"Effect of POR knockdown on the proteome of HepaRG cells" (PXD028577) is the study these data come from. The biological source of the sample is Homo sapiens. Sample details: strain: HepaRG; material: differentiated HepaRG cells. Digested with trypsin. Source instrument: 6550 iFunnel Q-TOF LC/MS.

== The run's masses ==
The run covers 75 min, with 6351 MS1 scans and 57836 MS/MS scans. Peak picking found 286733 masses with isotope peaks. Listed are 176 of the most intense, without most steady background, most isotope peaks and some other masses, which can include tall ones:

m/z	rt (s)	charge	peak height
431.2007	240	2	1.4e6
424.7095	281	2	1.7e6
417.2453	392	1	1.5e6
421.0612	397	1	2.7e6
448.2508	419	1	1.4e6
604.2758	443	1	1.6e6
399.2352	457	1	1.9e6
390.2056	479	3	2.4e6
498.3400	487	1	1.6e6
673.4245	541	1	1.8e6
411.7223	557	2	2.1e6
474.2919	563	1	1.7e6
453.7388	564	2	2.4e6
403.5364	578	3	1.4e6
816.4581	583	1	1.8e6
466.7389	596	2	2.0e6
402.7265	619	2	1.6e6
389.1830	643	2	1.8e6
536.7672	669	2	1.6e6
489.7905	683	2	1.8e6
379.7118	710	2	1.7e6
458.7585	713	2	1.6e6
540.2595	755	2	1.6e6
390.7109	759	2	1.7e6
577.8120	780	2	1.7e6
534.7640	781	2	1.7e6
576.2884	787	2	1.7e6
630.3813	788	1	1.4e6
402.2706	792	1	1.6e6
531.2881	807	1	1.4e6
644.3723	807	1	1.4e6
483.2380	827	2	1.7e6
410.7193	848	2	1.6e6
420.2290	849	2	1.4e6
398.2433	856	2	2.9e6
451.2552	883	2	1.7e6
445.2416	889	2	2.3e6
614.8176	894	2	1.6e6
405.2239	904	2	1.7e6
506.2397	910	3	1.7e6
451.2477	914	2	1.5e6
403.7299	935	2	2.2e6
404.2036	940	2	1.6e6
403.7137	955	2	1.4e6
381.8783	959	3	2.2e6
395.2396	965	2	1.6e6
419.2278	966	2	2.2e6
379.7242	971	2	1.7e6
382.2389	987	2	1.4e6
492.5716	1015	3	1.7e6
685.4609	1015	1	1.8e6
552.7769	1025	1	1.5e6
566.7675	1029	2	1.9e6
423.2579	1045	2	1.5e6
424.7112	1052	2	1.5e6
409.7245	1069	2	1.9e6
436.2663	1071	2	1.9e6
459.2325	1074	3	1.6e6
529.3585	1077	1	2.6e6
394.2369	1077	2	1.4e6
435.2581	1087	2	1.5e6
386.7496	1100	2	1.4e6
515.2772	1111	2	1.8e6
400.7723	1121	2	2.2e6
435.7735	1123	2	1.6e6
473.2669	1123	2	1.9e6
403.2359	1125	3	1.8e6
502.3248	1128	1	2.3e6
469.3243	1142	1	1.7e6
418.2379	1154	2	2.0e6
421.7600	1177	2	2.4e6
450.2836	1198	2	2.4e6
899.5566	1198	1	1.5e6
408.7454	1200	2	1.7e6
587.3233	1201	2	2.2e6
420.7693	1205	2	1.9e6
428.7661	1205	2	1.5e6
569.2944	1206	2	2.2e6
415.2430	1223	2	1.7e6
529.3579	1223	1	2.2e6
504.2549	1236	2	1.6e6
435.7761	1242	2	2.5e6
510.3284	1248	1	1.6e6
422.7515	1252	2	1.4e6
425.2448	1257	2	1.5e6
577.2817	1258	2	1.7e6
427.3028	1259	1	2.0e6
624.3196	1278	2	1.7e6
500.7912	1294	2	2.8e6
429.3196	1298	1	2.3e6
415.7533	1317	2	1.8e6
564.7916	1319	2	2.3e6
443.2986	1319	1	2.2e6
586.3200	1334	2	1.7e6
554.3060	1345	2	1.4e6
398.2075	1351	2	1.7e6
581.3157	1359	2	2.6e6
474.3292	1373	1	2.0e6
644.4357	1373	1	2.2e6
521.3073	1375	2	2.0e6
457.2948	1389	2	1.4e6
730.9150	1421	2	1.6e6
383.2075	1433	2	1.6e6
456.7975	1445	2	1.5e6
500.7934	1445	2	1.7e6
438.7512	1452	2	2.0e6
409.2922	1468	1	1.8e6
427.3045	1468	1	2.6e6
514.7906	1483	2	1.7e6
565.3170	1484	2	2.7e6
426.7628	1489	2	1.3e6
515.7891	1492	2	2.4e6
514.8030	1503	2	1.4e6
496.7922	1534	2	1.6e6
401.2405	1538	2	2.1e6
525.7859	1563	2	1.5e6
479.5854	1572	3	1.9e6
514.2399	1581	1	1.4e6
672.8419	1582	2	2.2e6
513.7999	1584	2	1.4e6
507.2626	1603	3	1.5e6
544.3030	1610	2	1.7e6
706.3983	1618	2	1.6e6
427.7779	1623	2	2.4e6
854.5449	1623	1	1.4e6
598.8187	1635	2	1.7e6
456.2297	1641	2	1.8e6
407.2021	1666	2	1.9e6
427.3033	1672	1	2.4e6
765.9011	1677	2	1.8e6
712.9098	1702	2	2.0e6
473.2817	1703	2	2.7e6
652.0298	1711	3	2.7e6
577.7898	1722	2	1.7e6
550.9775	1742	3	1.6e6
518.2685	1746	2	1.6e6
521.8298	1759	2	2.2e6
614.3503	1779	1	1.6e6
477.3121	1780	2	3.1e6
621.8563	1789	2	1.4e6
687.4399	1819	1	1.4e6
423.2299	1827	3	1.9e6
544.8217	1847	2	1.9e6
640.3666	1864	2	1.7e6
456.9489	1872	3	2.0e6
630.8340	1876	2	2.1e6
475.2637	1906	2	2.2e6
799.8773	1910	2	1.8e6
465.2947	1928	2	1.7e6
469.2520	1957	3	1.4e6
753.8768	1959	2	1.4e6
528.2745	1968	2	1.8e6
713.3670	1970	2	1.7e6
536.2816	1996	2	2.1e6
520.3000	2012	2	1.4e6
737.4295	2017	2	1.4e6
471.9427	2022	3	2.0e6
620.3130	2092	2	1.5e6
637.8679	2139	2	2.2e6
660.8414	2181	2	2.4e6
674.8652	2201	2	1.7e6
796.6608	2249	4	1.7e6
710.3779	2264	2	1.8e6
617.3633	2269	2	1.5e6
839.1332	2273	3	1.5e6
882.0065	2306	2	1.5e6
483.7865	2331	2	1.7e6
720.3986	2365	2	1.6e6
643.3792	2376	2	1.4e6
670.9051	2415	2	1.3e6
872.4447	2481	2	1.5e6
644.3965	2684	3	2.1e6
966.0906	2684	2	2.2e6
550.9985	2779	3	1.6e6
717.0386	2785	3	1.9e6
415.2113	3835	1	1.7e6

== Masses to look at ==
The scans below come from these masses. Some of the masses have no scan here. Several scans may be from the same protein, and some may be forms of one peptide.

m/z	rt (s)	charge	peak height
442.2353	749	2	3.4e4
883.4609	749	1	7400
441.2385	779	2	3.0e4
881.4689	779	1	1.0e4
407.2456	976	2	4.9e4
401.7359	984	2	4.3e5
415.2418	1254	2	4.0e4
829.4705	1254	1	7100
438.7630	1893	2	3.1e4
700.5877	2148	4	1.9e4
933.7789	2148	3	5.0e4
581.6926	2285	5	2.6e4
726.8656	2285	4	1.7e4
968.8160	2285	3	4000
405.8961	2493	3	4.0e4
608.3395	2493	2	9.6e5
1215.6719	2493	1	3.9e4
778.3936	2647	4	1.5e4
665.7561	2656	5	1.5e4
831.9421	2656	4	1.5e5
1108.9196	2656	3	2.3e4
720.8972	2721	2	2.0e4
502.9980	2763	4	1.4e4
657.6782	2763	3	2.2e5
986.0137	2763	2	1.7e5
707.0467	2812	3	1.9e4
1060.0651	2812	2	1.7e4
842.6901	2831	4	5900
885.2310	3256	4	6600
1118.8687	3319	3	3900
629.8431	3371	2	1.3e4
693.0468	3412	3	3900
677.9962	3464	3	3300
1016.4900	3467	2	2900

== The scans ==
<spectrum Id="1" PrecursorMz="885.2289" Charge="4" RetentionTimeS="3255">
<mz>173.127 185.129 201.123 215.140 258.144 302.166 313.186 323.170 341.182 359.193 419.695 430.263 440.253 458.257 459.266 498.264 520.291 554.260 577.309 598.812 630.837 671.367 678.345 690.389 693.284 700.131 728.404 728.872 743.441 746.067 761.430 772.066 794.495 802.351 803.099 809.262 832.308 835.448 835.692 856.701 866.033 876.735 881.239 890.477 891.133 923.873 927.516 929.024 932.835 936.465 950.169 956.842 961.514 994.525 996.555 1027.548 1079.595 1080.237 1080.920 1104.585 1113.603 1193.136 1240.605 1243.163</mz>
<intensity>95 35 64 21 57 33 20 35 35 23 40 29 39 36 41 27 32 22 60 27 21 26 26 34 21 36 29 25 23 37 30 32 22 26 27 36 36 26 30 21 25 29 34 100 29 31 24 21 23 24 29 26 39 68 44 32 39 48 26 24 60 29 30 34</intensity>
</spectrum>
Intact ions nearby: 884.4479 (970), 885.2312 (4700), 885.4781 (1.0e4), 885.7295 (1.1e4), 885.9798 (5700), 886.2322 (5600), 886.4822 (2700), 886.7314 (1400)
Peak identities: 520.291 y4, 577.309 y5 +G, 690.389 y6 +L, 761.430 y7 +A, 890.477 y8 +E, 961.514 y9 +A, 932.835 y26 3+, 994.525 y28 3+ +NA, 1027.548 y29 3+ +V, 1079.595 y31 3+ +GV, 201.123 b2 +SL, 302.166 b3 +T, 359.193 b4 +G, 458.257 b5 +V, 671.367 b7 +VN, 803.099 b23 3+, 950.169 b28 3+, 1113.603 y11-H2O, 1104.585 y20-NH3 2+, 341.182 b4-H2O, 440.253 b5-H2O, 173.127 a2, 430.263 a5, 185.129 int(AL), 215.140 int(LT), 258.144 int(TGV), 313.186 int(VVN)
Candidate peptides:
- SLTGVVNAQALTSAFSPHTKPWIGLAEALGTLMR, probability 90%
From: D-3-phosphoglycerate dehydrogenase (PHGDH, O43175)

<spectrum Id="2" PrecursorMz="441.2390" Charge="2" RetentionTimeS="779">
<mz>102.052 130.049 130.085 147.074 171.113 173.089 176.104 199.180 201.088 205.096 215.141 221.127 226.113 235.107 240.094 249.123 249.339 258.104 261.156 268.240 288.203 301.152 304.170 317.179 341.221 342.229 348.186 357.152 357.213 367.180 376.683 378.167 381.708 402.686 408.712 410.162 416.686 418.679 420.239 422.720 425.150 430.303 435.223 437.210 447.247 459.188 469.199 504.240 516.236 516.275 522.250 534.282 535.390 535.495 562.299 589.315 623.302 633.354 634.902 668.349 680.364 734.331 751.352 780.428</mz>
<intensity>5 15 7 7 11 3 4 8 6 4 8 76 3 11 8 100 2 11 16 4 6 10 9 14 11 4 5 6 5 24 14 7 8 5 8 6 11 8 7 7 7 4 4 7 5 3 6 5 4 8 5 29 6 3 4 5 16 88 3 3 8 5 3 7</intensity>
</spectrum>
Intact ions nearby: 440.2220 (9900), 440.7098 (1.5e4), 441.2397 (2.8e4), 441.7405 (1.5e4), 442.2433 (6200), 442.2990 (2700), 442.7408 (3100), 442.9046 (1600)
Peak identities: 261.156 y2 +NK, 447.247 y4 +SV, 534.282 y5 +S, 633.354 y6 +V, 317.179 y6 2+, 780.428 y7 +F, 249.123 b2 +TF, 348.186 b3 +V, 435.223 b4 +S, 522.250 b5 +S, 130.085 y1-NH3, 516.275 y5-H2O, 381.708 y7-H2O 2+, 504.240 b5-H2O, 221.127 a2
Candidate peptides:
- TFVSSVNK, probability 99%
From: Flavin-containing monooxygenase 3 (FMO3, P31513)

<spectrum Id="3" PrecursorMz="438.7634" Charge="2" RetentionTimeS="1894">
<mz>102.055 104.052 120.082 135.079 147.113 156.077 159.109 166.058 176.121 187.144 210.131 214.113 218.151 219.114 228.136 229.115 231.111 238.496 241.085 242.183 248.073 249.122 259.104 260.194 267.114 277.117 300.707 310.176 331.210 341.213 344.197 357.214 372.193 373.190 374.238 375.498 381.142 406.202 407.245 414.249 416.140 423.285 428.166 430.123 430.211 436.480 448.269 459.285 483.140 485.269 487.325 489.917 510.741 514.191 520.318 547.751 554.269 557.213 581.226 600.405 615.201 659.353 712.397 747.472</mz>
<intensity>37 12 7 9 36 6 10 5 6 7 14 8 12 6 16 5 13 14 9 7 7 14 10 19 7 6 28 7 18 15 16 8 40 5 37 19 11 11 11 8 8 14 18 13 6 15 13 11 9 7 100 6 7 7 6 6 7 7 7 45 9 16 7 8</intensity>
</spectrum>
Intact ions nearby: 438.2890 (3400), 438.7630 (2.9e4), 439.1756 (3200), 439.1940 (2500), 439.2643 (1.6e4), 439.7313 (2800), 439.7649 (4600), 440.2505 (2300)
Peak identities: 147.113 y1 +K, 260.194 y2 +L, 374.238 y3 +N, 487.325 y4 +L, 600.405 y5 +I, 300.707 y5 2+, 747.472 y6 +F, 277.117 b2 +EF, 242.183 y2-H2O, 357.214 y3-NH3, 259.104 b2-H2O, 372.193 b3-H2O, 485.269 b4-H2O, 712.397 b6-H2O, 102.055 a1, 249.122 a2, 120.082 imm(F)
Candidate peptides:
- EFILNLK, probability 99%
From: Neurolysin, mitochondrial (NLN, Q9BYT8)

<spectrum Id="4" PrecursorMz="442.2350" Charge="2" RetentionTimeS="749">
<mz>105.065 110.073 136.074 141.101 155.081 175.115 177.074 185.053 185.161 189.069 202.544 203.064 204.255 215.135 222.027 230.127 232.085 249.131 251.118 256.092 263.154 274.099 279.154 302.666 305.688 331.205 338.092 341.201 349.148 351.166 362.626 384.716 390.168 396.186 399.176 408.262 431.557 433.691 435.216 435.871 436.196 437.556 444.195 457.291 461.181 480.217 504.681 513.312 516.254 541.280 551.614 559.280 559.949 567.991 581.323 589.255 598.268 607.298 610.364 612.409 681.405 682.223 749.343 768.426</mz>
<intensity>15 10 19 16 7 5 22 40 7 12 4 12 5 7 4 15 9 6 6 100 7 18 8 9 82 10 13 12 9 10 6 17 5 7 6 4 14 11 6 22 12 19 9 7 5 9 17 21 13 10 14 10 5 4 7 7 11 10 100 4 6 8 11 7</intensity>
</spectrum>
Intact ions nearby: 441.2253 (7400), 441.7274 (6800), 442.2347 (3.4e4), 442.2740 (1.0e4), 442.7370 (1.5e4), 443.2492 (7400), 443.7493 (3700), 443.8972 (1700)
Peak identities: 175.115 y1 +R, 513.312 y5, 610.364 y6 +P, 305.688 y6 2+, 681.405 y7 +A, 341.201 y7 2+, 768.426 y8 +S, 384.716 y8 2+, 203.064 b2 +DS, 274.099 b3 +A, 185.053 b2-H2O, 256.092 b3-H2O, 155.081 int(PG)
Candidate peptides:
- DSAPGPALR, probability 98%
From: EZH inhibitory protein (EZHIP, Q86X51)

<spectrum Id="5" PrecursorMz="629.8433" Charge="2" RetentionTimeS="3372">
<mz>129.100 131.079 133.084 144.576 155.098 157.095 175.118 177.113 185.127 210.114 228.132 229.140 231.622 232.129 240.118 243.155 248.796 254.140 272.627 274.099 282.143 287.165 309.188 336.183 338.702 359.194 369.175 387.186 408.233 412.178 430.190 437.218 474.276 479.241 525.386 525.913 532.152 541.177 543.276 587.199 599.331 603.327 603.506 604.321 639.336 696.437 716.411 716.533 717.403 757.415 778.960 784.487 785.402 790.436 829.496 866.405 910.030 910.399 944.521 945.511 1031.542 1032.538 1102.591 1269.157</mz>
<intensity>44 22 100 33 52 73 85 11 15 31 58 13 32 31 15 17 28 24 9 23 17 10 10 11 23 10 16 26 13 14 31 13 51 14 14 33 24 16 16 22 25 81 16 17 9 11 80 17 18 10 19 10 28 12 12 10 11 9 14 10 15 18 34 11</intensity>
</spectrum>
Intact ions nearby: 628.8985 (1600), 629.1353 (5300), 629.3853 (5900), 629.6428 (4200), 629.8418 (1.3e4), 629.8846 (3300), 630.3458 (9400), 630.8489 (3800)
Peak identities: 175.118 y1 +R, 474.276 y3 +WI, 603.327 y4 +E, 716.411 y5 +L, 829.496 y6 +L, 944.521 y7 +D, 1031.542 y8 +S, 1102.591 y9 +A, 157.095 b1 +(carb)-L, 228.132 b2 +A, 430.190 b4 +SD, 543.276 b5 +L, 785.402 b7 +LE, 412.178 b4-H2O, 129.100 a1, 387.186 int(ASDL), 1032.538 y8 M+1
Candidate peptides:
- (carb)-LASDLLEWIR, probability 90%
From: Alpha-actinin-4 (ACTN4, O43707) (or a close relative)

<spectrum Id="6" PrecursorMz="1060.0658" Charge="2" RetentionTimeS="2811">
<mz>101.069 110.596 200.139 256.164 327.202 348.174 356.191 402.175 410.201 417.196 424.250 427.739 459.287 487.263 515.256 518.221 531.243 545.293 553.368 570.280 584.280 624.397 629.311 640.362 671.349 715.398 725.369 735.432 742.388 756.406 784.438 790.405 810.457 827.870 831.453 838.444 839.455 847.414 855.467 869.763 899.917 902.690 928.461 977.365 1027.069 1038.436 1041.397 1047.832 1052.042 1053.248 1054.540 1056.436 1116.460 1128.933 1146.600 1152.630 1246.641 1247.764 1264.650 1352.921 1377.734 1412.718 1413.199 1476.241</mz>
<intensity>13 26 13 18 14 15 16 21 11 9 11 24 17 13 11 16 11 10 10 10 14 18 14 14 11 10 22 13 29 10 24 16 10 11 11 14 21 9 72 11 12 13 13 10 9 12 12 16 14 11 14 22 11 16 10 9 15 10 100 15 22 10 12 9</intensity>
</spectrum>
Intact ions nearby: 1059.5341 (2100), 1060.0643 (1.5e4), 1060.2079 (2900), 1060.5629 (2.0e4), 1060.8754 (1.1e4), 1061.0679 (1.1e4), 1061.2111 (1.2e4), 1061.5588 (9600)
Peak identities: 1264.650 y10, 1377.734 y11 +I, 256.164 b3 +LAA, 515.256 b5 +C(cam)V, 742.388 b7 +NL, 855.467 b8 +I, 1246.641 y10-H2O, 838.444 b8-NH3, 487.263 a5, 327.202 int(VNL), 402.175 int(AAC(cam)V), 640.362 int(PQITSI), 101.069 imm(Q)
Candidate peptides:
- LAAC(cam)VNLIPQITSIYEWK, probability 90%
From: Protein CutA (CUTA, O60888)

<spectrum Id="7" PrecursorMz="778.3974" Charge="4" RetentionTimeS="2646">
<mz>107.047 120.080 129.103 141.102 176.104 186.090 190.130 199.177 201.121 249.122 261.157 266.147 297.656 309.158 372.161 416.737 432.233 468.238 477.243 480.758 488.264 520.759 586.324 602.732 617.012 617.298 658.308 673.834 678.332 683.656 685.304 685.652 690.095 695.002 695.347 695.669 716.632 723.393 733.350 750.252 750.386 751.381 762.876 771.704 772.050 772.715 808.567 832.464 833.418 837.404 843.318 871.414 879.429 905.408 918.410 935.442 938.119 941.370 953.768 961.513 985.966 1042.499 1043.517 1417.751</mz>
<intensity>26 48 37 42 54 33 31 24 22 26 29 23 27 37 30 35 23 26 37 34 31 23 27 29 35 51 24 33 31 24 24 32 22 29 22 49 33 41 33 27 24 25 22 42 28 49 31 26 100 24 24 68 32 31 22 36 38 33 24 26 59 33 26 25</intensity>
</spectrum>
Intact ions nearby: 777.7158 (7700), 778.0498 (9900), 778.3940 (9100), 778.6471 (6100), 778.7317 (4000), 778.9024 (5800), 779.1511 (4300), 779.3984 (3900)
Peak identities: 961.513 y8, 833.418 y16 2+, 261.157 b2 +LF, 751.381 b6, 879.429 b7 +Q, 477.243 b4-H2O, 120.080 imm(F)
Candidate peptides:
- LFFSQQQPEQLVPGPGPAPMPSDFQVLR, probability 60%
From: GDH/6PGL endoplasmic bifunctional protein (H6PD, O95479), if the peptide is right

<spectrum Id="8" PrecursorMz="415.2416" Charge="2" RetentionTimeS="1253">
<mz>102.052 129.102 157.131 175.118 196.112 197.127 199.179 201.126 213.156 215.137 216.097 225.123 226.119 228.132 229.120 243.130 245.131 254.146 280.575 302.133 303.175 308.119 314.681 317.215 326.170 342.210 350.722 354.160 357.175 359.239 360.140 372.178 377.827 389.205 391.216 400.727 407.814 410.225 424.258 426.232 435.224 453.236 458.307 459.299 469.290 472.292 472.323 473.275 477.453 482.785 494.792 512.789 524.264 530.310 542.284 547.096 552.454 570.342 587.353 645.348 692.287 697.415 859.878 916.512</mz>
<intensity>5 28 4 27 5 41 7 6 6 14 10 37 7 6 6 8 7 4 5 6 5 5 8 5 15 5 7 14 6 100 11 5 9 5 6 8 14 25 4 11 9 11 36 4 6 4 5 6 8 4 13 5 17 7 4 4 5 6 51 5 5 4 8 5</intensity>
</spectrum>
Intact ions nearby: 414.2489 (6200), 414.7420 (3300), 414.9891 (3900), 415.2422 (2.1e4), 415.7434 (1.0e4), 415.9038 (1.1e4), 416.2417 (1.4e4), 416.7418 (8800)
Peak identities: 175.118 y1 +R, 359.239 y3 +AI, 458.307 y4 +V, 587.353 y5 +E, 350.722 y6 2+ +L, 243.130 b2 +EL, 372.178 b3 +E, 542.284 b5 +VA, 342.210 y3-NH3, 225.123 b2-H2O, 354.160 b3-H2O, 453.236 b4-H2O, 524.264 b5-H2O, 215.137 a2, 229.120 int(EV)
Candidate peptides:
- ELEVAIR, probability 99%
From: Plasma alpha-L-fucosidase (FUCA2, Q9BTY2)

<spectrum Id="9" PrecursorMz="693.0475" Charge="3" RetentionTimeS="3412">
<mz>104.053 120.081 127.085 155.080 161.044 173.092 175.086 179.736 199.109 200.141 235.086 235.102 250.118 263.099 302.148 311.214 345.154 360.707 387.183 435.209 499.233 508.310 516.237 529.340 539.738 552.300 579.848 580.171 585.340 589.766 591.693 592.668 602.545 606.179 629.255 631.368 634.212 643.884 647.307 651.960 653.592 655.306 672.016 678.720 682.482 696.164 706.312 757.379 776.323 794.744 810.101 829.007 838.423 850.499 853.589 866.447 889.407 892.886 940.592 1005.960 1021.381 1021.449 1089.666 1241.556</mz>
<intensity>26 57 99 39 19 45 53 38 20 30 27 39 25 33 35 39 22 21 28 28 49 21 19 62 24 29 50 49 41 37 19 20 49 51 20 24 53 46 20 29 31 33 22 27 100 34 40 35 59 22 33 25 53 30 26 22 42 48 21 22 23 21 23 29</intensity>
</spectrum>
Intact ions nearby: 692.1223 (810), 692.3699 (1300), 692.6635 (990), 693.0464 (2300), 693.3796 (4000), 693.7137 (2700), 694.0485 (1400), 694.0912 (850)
Peak identities: 853.589 y7, 529.340 y9 2+ +GF, 850.499 y15 2+, 263.099 b2 +FD, 776.323 b7, 889.407 b8 +L, 173.092 y1-NH3, 104.053 imm(M), 120.081 imm(F)
Candidate peptides:
- FDDPGLMLMGFKPLVLLK(carb), probability 35%
From: X-ray repair cross-complementing protein 6 (XRCC6, P12956), if the peptide is right

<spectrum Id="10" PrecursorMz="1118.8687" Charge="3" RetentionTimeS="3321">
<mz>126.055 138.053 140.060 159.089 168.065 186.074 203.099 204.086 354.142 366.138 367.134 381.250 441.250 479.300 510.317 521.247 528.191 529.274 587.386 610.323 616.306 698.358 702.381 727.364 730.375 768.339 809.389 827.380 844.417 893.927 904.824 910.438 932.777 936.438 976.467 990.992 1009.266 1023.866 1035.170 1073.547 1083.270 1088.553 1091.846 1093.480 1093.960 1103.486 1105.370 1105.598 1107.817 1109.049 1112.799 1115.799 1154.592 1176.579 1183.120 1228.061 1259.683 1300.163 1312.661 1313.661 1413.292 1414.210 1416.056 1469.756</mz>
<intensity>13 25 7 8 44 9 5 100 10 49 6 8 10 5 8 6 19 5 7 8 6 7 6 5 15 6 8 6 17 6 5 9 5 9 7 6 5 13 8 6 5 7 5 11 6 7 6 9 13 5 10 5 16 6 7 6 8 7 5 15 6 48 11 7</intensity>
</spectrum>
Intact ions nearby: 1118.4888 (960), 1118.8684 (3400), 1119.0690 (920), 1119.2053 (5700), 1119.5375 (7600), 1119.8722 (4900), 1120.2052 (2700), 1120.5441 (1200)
Peak identities: no assignments
Candidate peptides: none found

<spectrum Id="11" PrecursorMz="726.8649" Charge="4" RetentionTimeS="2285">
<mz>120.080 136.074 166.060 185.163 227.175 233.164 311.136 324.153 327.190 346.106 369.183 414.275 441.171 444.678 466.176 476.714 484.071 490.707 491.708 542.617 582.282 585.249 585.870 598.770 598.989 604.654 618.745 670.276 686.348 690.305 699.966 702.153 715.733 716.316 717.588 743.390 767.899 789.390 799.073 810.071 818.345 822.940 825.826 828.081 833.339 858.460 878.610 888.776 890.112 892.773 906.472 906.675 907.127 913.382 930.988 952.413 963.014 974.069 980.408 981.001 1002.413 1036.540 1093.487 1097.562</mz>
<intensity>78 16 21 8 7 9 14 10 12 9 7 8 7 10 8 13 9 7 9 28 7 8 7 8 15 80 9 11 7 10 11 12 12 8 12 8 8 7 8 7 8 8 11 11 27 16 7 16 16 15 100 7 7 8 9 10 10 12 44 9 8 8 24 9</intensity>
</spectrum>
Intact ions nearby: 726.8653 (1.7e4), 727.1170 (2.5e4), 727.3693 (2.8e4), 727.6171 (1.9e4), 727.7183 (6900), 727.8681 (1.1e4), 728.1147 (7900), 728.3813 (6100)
Peak identities: 743.390 y12 2+, 906.472 y16 2+, 604.654 y16 3+, 963.014 y17 2+ +I, 1036.540 y18 2+ +F, 890.112 y22 3+, 670.276 b5, 833.339 b6 +Y, 980.408 b7 +F, 490.707 b7 2+, 1093.487 b8 +I, 952.413 a7, 311.136 int(YF), 120.080 imm(F), 136.074 imm(Y)
Candidate peptides:
- VHC(cam)C(cam)LYFIPATGHSLRPLDIEFMK, probability 90%
From: Septin-9 (SEPTIN9, Q9UHD8)

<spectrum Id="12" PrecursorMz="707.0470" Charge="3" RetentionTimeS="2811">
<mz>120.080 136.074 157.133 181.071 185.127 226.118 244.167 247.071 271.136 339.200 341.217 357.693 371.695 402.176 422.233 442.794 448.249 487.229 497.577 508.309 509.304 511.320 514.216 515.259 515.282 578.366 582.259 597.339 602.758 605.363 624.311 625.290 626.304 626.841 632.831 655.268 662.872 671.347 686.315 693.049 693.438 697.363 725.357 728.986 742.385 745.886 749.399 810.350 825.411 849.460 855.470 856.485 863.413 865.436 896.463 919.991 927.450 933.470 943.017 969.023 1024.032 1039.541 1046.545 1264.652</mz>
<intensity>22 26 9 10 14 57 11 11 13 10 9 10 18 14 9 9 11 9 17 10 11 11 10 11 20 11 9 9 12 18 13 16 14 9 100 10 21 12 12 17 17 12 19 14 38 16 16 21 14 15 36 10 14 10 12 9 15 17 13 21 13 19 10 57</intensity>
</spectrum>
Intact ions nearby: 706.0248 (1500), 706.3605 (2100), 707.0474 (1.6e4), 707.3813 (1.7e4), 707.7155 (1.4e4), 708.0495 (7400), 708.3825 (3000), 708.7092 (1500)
The same neutral mass as scan 6, in a different charge state and at about the same time. The peaks in common include that scan's b5, b7, b8 and y10.
Peak identities: 625.290 y4, 825.411 y6 +SI, 1039.541 y8 +IT, 1264.652 y10 +PQ, 632.831 y10 2+, 185.127 b2 +LA, 515.259 b5 +AC(cam)V, 742.385 b7 +NL, 855.470 b8 +I, 624.311 y10-NH3 2+, 725.357 b7-NH3, 157.133 a2, 339.200 int(IPQ), 341.217 int(NLI), 402.176 int(AAC(cam)V), 487.229 int(C(cam)VNL), 136.074 imm(Y)
Candidate peptides:
- LAAC(cam)VNLIPQITSIYEWK, probability 90%
From: Protein CutA (CUTA, O60888)

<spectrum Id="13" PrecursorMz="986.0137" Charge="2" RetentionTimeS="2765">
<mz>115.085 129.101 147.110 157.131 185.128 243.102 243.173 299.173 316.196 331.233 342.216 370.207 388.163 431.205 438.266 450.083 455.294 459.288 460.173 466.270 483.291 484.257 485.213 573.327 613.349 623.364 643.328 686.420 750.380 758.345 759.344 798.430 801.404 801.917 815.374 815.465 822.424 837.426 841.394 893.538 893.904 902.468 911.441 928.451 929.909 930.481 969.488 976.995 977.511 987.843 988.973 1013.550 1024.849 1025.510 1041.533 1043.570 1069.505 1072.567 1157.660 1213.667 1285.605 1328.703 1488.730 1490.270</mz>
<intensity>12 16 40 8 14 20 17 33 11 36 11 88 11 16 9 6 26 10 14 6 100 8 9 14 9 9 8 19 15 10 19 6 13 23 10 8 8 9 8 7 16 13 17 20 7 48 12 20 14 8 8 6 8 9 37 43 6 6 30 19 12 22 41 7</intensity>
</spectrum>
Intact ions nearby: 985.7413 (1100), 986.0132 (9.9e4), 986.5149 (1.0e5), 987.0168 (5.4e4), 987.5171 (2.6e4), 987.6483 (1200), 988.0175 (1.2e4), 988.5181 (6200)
Peak identities: 147.110 y1 +K, 331.233 y3 +AL, 459.288 y4 +Q, 573.327 y5 +N, 686.420 y6 +L, 815.465 y7 +E, 930.481 y8 +D, 1043.570 y9 +I, 1213.667 y11 +GL, 1328.703 y12 +D, 1488.730 y13 +C(cam), 801.404 y14 2+ +L, 185.128 b2 +AL, 299.173 b3 +N, 370.207 b4 +A, 483.291 b5 +L, 643.328 b6 +C(cam), 758.345 b7 +D, 815.374 b8 +G, 928.451 b9 +L, 1041.533 b10 +I, 1285.605 b12 +DE, 129.101 y1-H2O, 243.173 y2-NH3, 798.430 y7-NH3, 466.270 b5-NH3, 911.441 b9-NH3, 157.131 a2, 455.294 a5, 976.995 parent-H2O 2+, 977.511 parent-NH3 2+
Candidate peptides:
- ALNALC(cam)DGLIDELNQALK, probability 99%
From: Enoyl-CoA hydratase, mitochondrial (ECHS1, P30084)

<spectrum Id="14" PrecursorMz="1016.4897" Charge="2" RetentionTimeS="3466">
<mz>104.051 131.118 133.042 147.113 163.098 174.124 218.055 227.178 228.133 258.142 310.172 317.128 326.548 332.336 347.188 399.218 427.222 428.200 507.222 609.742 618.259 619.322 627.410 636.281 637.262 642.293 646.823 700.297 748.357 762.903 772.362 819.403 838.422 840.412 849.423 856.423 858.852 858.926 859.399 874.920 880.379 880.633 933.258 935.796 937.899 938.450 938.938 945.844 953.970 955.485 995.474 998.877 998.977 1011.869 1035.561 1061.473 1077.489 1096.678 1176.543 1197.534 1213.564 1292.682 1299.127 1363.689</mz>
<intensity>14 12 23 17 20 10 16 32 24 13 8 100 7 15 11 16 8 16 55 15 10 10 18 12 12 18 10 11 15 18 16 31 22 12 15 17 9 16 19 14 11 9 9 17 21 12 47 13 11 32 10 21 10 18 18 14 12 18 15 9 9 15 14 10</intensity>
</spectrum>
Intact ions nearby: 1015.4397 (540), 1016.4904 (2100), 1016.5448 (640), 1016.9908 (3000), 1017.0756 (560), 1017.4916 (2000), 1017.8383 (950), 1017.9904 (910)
Peak identities: 147.113 y1 +K, 347.188 y3 +AE, 507.222 y4 +C(cam), 748.357 y6 +IQ, 819.403 y7 +A, 1077.489 y9 +EE, 1176.543 y10 +V, 938.450 y16 2+, 317.128 b2 +(carb)-IC(cam), 642.293 b5 +PVE, 856.423 b7 +TL, 955.485 b8 +V, 1213.564 b10 +EE, 258.142 y2-H2O, 618.259 y5-NH3, 849.423 y15-H2O 2+, 838.422 b7-H2O, 133.042 imm(C(cam))
Candidate peptides:
- (carb)-IC(cam)PVETLVEEAIQC(cam)AEK, probability 90%
From: Enoyl-CoA hydratase, mitochondrial (ECHS1, P30084)

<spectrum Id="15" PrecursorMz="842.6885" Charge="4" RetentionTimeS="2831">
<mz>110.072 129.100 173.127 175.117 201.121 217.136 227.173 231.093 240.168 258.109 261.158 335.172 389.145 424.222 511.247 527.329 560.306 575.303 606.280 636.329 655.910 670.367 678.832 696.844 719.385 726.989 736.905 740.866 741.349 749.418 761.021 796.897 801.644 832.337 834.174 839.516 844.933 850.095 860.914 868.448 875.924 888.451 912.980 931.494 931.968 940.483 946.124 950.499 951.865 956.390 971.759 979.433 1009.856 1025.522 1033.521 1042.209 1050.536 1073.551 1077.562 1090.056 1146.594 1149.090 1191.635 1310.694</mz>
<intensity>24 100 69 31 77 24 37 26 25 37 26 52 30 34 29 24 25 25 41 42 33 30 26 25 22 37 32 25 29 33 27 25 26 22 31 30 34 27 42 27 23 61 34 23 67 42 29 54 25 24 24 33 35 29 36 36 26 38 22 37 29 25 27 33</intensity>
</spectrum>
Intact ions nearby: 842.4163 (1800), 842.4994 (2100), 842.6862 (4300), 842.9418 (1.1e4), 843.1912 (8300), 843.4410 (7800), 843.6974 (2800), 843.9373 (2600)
Peak identities: 261.158 y2 +NK, 636.329 y5 +IFD, 749.418 y6 +L, 1077.562 y9 +QEA, 912.980 y15 2+, 201.121 b2 +SI, 1073.551 b9, 850.095 b21 3+, 129.100 y1-H2O, 931.494 y8-H2O, 1025.522 y17-NH3 2+, 173.127 a2, 110.072 imm(H)
Candidate peptides:
- SIVDYK(carb)PNLDLLEQQHQLIQEALIFDNK, probability 35%
From: Alpha-actinin-4 (ACTN4, O43707), if the peptide is right

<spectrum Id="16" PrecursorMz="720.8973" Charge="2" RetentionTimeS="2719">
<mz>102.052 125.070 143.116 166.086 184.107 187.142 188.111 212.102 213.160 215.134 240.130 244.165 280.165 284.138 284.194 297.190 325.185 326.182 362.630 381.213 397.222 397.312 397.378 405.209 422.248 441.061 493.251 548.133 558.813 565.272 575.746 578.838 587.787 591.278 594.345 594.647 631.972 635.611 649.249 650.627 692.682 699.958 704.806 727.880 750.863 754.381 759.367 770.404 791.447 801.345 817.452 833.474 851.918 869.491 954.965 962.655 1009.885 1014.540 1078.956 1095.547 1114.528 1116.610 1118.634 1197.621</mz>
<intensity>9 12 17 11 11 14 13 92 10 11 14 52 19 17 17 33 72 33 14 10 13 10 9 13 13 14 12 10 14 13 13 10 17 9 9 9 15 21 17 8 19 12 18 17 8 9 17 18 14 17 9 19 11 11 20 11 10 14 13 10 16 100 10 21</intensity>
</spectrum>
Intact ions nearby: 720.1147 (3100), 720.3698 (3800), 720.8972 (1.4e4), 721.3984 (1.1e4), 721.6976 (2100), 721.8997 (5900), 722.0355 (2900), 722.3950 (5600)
Peak identities: 244.165 y2 +PK, 833.474 y7, 1116.610 y9 +PW, 558.813 y9 2+, 212.102 b2 +PN, 325.185 b3 +I, 1197.621 b10, 405.209 b4-NH3, 184.107 a2, 297.190 a3, 397.222 int(IPW)
Candidate peptides:
- PNIPWLFLTDPK, probability 45%
From: Flavin-containing monooxygenase 3 (FMO3, P31513), if the peptide is right

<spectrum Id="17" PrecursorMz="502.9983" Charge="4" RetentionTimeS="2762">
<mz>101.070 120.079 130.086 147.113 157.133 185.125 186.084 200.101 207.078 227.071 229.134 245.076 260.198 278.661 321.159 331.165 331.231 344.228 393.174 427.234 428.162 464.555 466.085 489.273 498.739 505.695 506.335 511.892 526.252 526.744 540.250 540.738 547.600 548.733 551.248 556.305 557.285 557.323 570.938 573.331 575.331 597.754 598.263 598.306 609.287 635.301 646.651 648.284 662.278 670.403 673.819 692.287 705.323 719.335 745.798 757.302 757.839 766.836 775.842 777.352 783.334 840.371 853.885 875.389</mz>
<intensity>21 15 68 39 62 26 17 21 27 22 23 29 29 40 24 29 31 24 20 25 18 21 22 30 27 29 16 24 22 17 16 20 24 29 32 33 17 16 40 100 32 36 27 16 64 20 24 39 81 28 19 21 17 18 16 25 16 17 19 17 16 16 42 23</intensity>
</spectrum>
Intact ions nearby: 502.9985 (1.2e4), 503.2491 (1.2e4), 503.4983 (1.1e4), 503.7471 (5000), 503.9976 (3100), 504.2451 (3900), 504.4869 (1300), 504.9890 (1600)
Peak identities: 147.113 y1 +K, 260.198 y2 +L, 331.231 y3 +A, 573.331 y5 +NQ, 130.086 y1-NH3, 556.305 y5-NH3, 278.661 y5-NH3 2+, 157.133 a2, 498.739 parent-NH3 4+, 101.070 imm(Q)
Candidate peptides:
- ALNALC(cam)DGLIDELNQALK and a calcium ion in place of two protons (+37.947 Da), position not fixed by the fragments, probability 40%
From: Enoyl-CoA hydratase, mitochondrial (ECHS1, P30084), if the peptide is right

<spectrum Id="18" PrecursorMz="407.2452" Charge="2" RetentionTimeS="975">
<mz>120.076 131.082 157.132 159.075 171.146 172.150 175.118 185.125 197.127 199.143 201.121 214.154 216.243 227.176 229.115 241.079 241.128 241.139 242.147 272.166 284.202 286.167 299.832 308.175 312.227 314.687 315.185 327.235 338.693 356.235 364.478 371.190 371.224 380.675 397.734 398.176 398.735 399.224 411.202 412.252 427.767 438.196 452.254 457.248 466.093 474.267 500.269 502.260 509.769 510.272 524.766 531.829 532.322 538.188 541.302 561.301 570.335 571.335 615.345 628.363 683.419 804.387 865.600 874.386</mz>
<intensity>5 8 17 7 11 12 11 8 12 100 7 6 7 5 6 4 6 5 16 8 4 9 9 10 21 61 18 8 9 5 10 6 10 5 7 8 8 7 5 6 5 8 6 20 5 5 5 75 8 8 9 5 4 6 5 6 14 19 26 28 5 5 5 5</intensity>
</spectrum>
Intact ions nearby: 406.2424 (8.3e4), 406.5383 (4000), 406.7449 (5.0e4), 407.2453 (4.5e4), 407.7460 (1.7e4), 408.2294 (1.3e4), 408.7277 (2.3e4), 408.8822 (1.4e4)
Peak identities: 175.118 y1 +R, 502.260 y4 +PTE, 615.345 y5 +I, 308.175 y5 2+, 199.143 b2 +VV, 312.227 b3 +I, 171.146 a2
Candidate peptides:
- VVIPTER, probability 50%
- VVLETPR, probability 5%
Probably co-isolated: AGLLGQPR/2 at m/z 406.24, with 242.147 b3, 412.252 b5, 457.248 y4, 570.335 y5, 683.419 y6

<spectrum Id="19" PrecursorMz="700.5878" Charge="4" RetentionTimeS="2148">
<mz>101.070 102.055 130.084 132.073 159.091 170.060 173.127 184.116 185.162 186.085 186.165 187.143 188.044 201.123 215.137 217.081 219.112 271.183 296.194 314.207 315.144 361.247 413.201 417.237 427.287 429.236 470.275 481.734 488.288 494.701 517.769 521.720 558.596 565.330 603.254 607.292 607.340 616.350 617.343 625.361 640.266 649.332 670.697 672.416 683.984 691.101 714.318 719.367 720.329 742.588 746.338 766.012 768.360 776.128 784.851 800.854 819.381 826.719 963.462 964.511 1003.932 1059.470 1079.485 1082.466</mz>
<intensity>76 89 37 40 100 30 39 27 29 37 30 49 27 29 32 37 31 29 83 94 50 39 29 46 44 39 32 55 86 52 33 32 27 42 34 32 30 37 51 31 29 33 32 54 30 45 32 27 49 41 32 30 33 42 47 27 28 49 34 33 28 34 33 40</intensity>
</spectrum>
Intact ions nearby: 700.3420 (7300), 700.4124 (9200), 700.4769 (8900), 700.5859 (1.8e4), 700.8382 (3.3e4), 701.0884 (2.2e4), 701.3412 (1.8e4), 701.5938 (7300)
Peak identities: 488.288 y4, 616.350 y5 +Q, 481.734 y7 2+ +C(cam)W, 215.137 b2 +LT, 314.207 b3 +V, 427.287 b4 +I, 130.084 y1-NH3, 470.275 y4-H2O, 1059.470 y8-NH3, 296.194 b3-H2O, 625.361 b6-H2O, 187.143 a2, 429.236 int(TVID), 101.070 imm(Q), 102.055 imm(E), 159.091 imm(W)
Candidate peptides:
- LTVIDTPGFGDHINNENC(cam)WQPIMK, probability 90%
From: Septin-9 (SEPTIN9, Q9UHD8)

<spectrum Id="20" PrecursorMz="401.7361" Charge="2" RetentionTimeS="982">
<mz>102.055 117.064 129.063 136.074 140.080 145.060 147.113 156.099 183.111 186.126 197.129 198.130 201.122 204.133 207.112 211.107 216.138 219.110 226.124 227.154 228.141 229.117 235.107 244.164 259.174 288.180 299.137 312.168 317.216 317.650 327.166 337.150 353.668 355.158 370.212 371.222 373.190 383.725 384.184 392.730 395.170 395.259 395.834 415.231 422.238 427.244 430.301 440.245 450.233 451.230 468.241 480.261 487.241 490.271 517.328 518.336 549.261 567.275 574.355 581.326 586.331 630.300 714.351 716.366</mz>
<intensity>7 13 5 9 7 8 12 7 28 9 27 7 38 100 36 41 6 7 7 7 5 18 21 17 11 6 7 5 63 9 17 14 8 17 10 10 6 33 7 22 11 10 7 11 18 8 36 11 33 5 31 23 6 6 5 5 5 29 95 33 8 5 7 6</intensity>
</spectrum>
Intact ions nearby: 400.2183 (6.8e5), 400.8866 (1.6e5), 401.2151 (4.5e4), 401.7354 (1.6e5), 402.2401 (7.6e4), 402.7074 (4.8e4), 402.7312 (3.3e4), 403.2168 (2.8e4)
Peak identities: 147.113 y1 +K, 204.133 y2 +G, 317.216 y3 +I, 430.301 y4 +I, 517.328 y5 +S, 259.174 y5 2+, 574.355 y6 +G, 229.117 b2 +EV, 211.107 b2-H2O, 355.158 b4-H2O, 468.241 b5-H2O, 581.326 b6-H2O, 102.055 a1, 201.122 a2, 392.730 parent-H2O 2+, 145.060 int(GS)
Candidate peptides:
- EVGSIIGK, probability 99%
From: Poly(rC)-binding protein 1 (PCBP1, Q15365) (or a close relative)

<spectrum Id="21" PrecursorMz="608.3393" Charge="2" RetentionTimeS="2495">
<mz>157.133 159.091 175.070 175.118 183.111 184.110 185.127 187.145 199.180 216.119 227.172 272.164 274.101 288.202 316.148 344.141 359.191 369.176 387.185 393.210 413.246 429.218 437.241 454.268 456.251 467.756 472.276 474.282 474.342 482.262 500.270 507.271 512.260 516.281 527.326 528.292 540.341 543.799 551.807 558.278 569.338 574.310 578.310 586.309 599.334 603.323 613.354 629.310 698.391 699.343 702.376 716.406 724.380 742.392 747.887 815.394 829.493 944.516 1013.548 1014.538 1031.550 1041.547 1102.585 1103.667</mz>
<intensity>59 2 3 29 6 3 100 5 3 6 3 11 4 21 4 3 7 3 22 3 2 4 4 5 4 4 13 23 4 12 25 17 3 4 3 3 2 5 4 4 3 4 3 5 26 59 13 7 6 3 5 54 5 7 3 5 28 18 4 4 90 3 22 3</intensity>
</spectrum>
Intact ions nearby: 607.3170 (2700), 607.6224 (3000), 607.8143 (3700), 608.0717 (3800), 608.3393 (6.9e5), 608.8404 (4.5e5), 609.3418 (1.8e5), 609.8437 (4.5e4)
Compared with scan 5, this peptide measures about 43.01 Da lighter. Shared peaks include scan 5's y1, y3, y4, y5, y6, y7, y8 and y9. Moved by the same mass: that scan's b2 to 185.127, b4 to 387.185, b5 to 500.270, b7 to 742.392.
Peak identities: 175.118 y1 +R, 288.202 y2 +I, 474.282 y3 +W, 603.323 y4 +E, 716.406 y5 +L, 829.493 y6 +L, 944.516 y7 +D, 1031.550 y8 +S, 516.281 y8 2+, 1102.585 y9 +A, 185.127 b2 +LA, 272.164 b3 +S, 387.185 b4 +D, 500.270 b5 +L, 613.354 b6 +L, 742.392 b7 +E, 1041.547 b9 +WI, 698.391 y5-H2O, 1013.548 y8-H2O, 1014.538 y8-NH3, 507.271 y8-H2O 2+, 369.176 b4-H2O, 482.262 b5-H2O, 724.380 b7-H2O, 157.133 a2, 359.191 a4, 472.276 a5, 599.334 parent-H2O 2+, 274.101 int(ASD), 316.148 int(SDL), 159.091 imm(W)
Candidate peptides:
- LASDLLEWIR, probability 99%
From: Alpha-actinin-4 (ACTN4, O43707) (or a close relative)

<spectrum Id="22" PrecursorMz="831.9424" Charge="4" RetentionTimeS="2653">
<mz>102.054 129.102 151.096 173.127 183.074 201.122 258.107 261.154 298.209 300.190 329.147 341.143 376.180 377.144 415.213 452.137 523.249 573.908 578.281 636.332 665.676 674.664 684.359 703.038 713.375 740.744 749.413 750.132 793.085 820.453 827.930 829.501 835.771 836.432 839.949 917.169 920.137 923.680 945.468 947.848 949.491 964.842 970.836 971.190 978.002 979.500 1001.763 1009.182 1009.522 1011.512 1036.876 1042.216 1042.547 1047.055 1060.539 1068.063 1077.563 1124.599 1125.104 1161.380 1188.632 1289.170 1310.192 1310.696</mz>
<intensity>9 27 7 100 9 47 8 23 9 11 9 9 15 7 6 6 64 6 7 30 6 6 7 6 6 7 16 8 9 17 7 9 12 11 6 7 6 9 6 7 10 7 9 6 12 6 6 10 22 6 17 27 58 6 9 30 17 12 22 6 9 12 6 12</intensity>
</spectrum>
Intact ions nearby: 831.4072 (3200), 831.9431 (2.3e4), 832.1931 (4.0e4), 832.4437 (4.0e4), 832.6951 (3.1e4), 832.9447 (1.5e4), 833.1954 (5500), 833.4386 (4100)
Peak identities: 261.154 y2 +NK, 376.180 y3 +D, 523.249 y4 +F, 636.332 y5 +I, 749.413 y6 +L, 820.453 y7 +A, 949.491 y8 +E, 1077.563 y9 +Q, 1310.192 y22 2+, 970.836 y24 3+ +YK, 1009.182 y25 3+ +D, 1042.216 y26 3+ +V, 201.122 b2 +SI, 300.190 b3 +V, 415.213 b4 +D, 578.281 b5 +Y, 1011.512 b17 2+, 1068.063 b18 2+ +L, 1124.599 b19 2+ +I, 1188.632 b20 2+ +Q, 835.771 b21 3+ +E, 129.102 y1-H2O, 1060.539 y9-NH3, 839.949 y14-H2O 2+, 173.127 a2, 258.107 int(EQ), 298.209 int(ALI), 329.147 int(QEA), 377.144 int(FDN), 102.054 imm(E), 1009.522 y25 3+ M+1, 1042.547 y26 3+ M+1, 1125.104 b19 2+ M+1, 1310.696 y22 2+ M+1
Candidate peptides:
- SIVDYKPNLDLLEQQHQLIQEALIFDNK, probability 99%
From: Alpha-actinin-4 (ACTN4, O43707)

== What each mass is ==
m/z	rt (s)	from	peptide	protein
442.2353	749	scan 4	DSAPGPALR	EZHIP
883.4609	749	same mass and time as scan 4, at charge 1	DSAPGPALR	EZHIP
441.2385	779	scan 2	TFVSSVNK	FMO3
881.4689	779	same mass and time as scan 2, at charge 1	TFVSSVNK	FMO3
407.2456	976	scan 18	VVIPTER (uncertain)	-
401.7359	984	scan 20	EVGSIIGK	PCBP1 (or a close relative)
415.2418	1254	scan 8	ELEVAIR	FUCA2
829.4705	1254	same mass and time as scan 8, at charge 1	ELEVAIR	FUCA2
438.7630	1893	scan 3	EFILNLK	NLN
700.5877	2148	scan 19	LTVIDTPGFGDHINNENC(cam)WQPIMK	SEPTIN9
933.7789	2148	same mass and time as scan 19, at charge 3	LTVIDTPGFGDHINNENC(cam)WQPIMK	SEPTIN9
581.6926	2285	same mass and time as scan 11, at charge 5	VHC(cam)C(cam)LYFIPATGHSLRPLDIEFMK	SEPTIN9
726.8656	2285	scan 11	VHC(cam)C(cam)LYFIPATGHSLRPLDIEFMK	SEPTIN9
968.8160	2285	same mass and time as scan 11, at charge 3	VHC(cam)C(cam)LYFIPATGHSLRPLDIEFMK	SEPTIN9
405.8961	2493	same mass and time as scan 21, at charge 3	LASDLLEWIR	ACTN4 (or a close relative)
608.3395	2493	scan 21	LASDLLEWIR	ACTN4 (or a close relative)
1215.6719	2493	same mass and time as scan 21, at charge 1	LASDLLEWIR	ACTN4 (or a close relative)
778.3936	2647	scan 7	LFFSQQQPEQLVPGPGPAPMPSDFQVLR (uncertain)	H6PD, if the peptide is right
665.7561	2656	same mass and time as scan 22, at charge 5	SIVDYKPNLDLLEQQHQLIQEALIFDNK	ACTN4
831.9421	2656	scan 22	SIVDYKPNLDLLEQQHQLIQEALIFDNK	ACTN4
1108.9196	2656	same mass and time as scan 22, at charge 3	SIVDYKPNLDLLEQQHQLIQEALIFDNK	ACTN4
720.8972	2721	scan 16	PNIPWLFLTDPK (only a guess)	FMO3, if the peptide is right
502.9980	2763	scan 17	ALNALC(cam)DGLIDELNQALK with a calcium ion in place of two protons (+37.947 Da); the site is not settled (only a guess)	ECHS1, if the peptide is right
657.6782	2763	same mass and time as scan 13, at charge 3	ALNALC(cam)DGLIDELNQALK	ECHS1
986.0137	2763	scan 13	ALNALC(cam)DGLIDELNQALK	ECHS1
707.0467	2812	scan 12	LAAC(cam)VNLIPQITSIYEWK	CUTA
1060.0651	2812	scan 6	LAAC(cam)VNLIPQITSIYEWK	CUTA
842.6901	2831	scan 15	SIVDYK(carb)PNLDLLEQQHQLIQEALIFDNK (only a guess)	ACTN4, if the peptide is right
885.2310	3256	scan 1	SLTGVVNAQALTSAFSPHTKPWIGLAEALGTLMR	PHGDH
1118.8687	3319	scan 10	unknown	-
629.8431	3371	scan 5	(carb)-LASDLLEWIR	ACTN4 (or a close relative)
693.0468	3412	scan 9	FDDPGLMLMGFKPLVLLK(carb) (only a guess)	XRCC6, if the peptide is right
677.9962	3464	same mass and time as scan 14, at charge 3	(carb)-IC(cam)PVETLVEEAIQC(cam)AEK	ECHS1
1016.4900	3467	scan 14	(carb)-IC(cam)PVETLVEEAIQC(cam)AEK	ECHS1

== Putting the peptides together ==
- Scans 5, 21 and 22: 2 peptides of Alpha-actinin-4 (ACTN4, O43707). These scans cover residues 301-310 and 696-723 of its 911 residues. 1 of the peptides could also come from a close relative. Scan 15 may belong here too.
- Scans 11 and 19: 2 peptides of Septin-9 (SEPTIN9, Q9UHD8). These scans cover residues 358-381 and 408-431 of its 586 residues.
- Scans 13 and 14: 2 peptides of Enoyl-CoA hydratase, mitochondrial (ECHS1, P30084). These scans cover residues 57-74 and 212-228 of its 290 residues. Scan 17 may belong here too.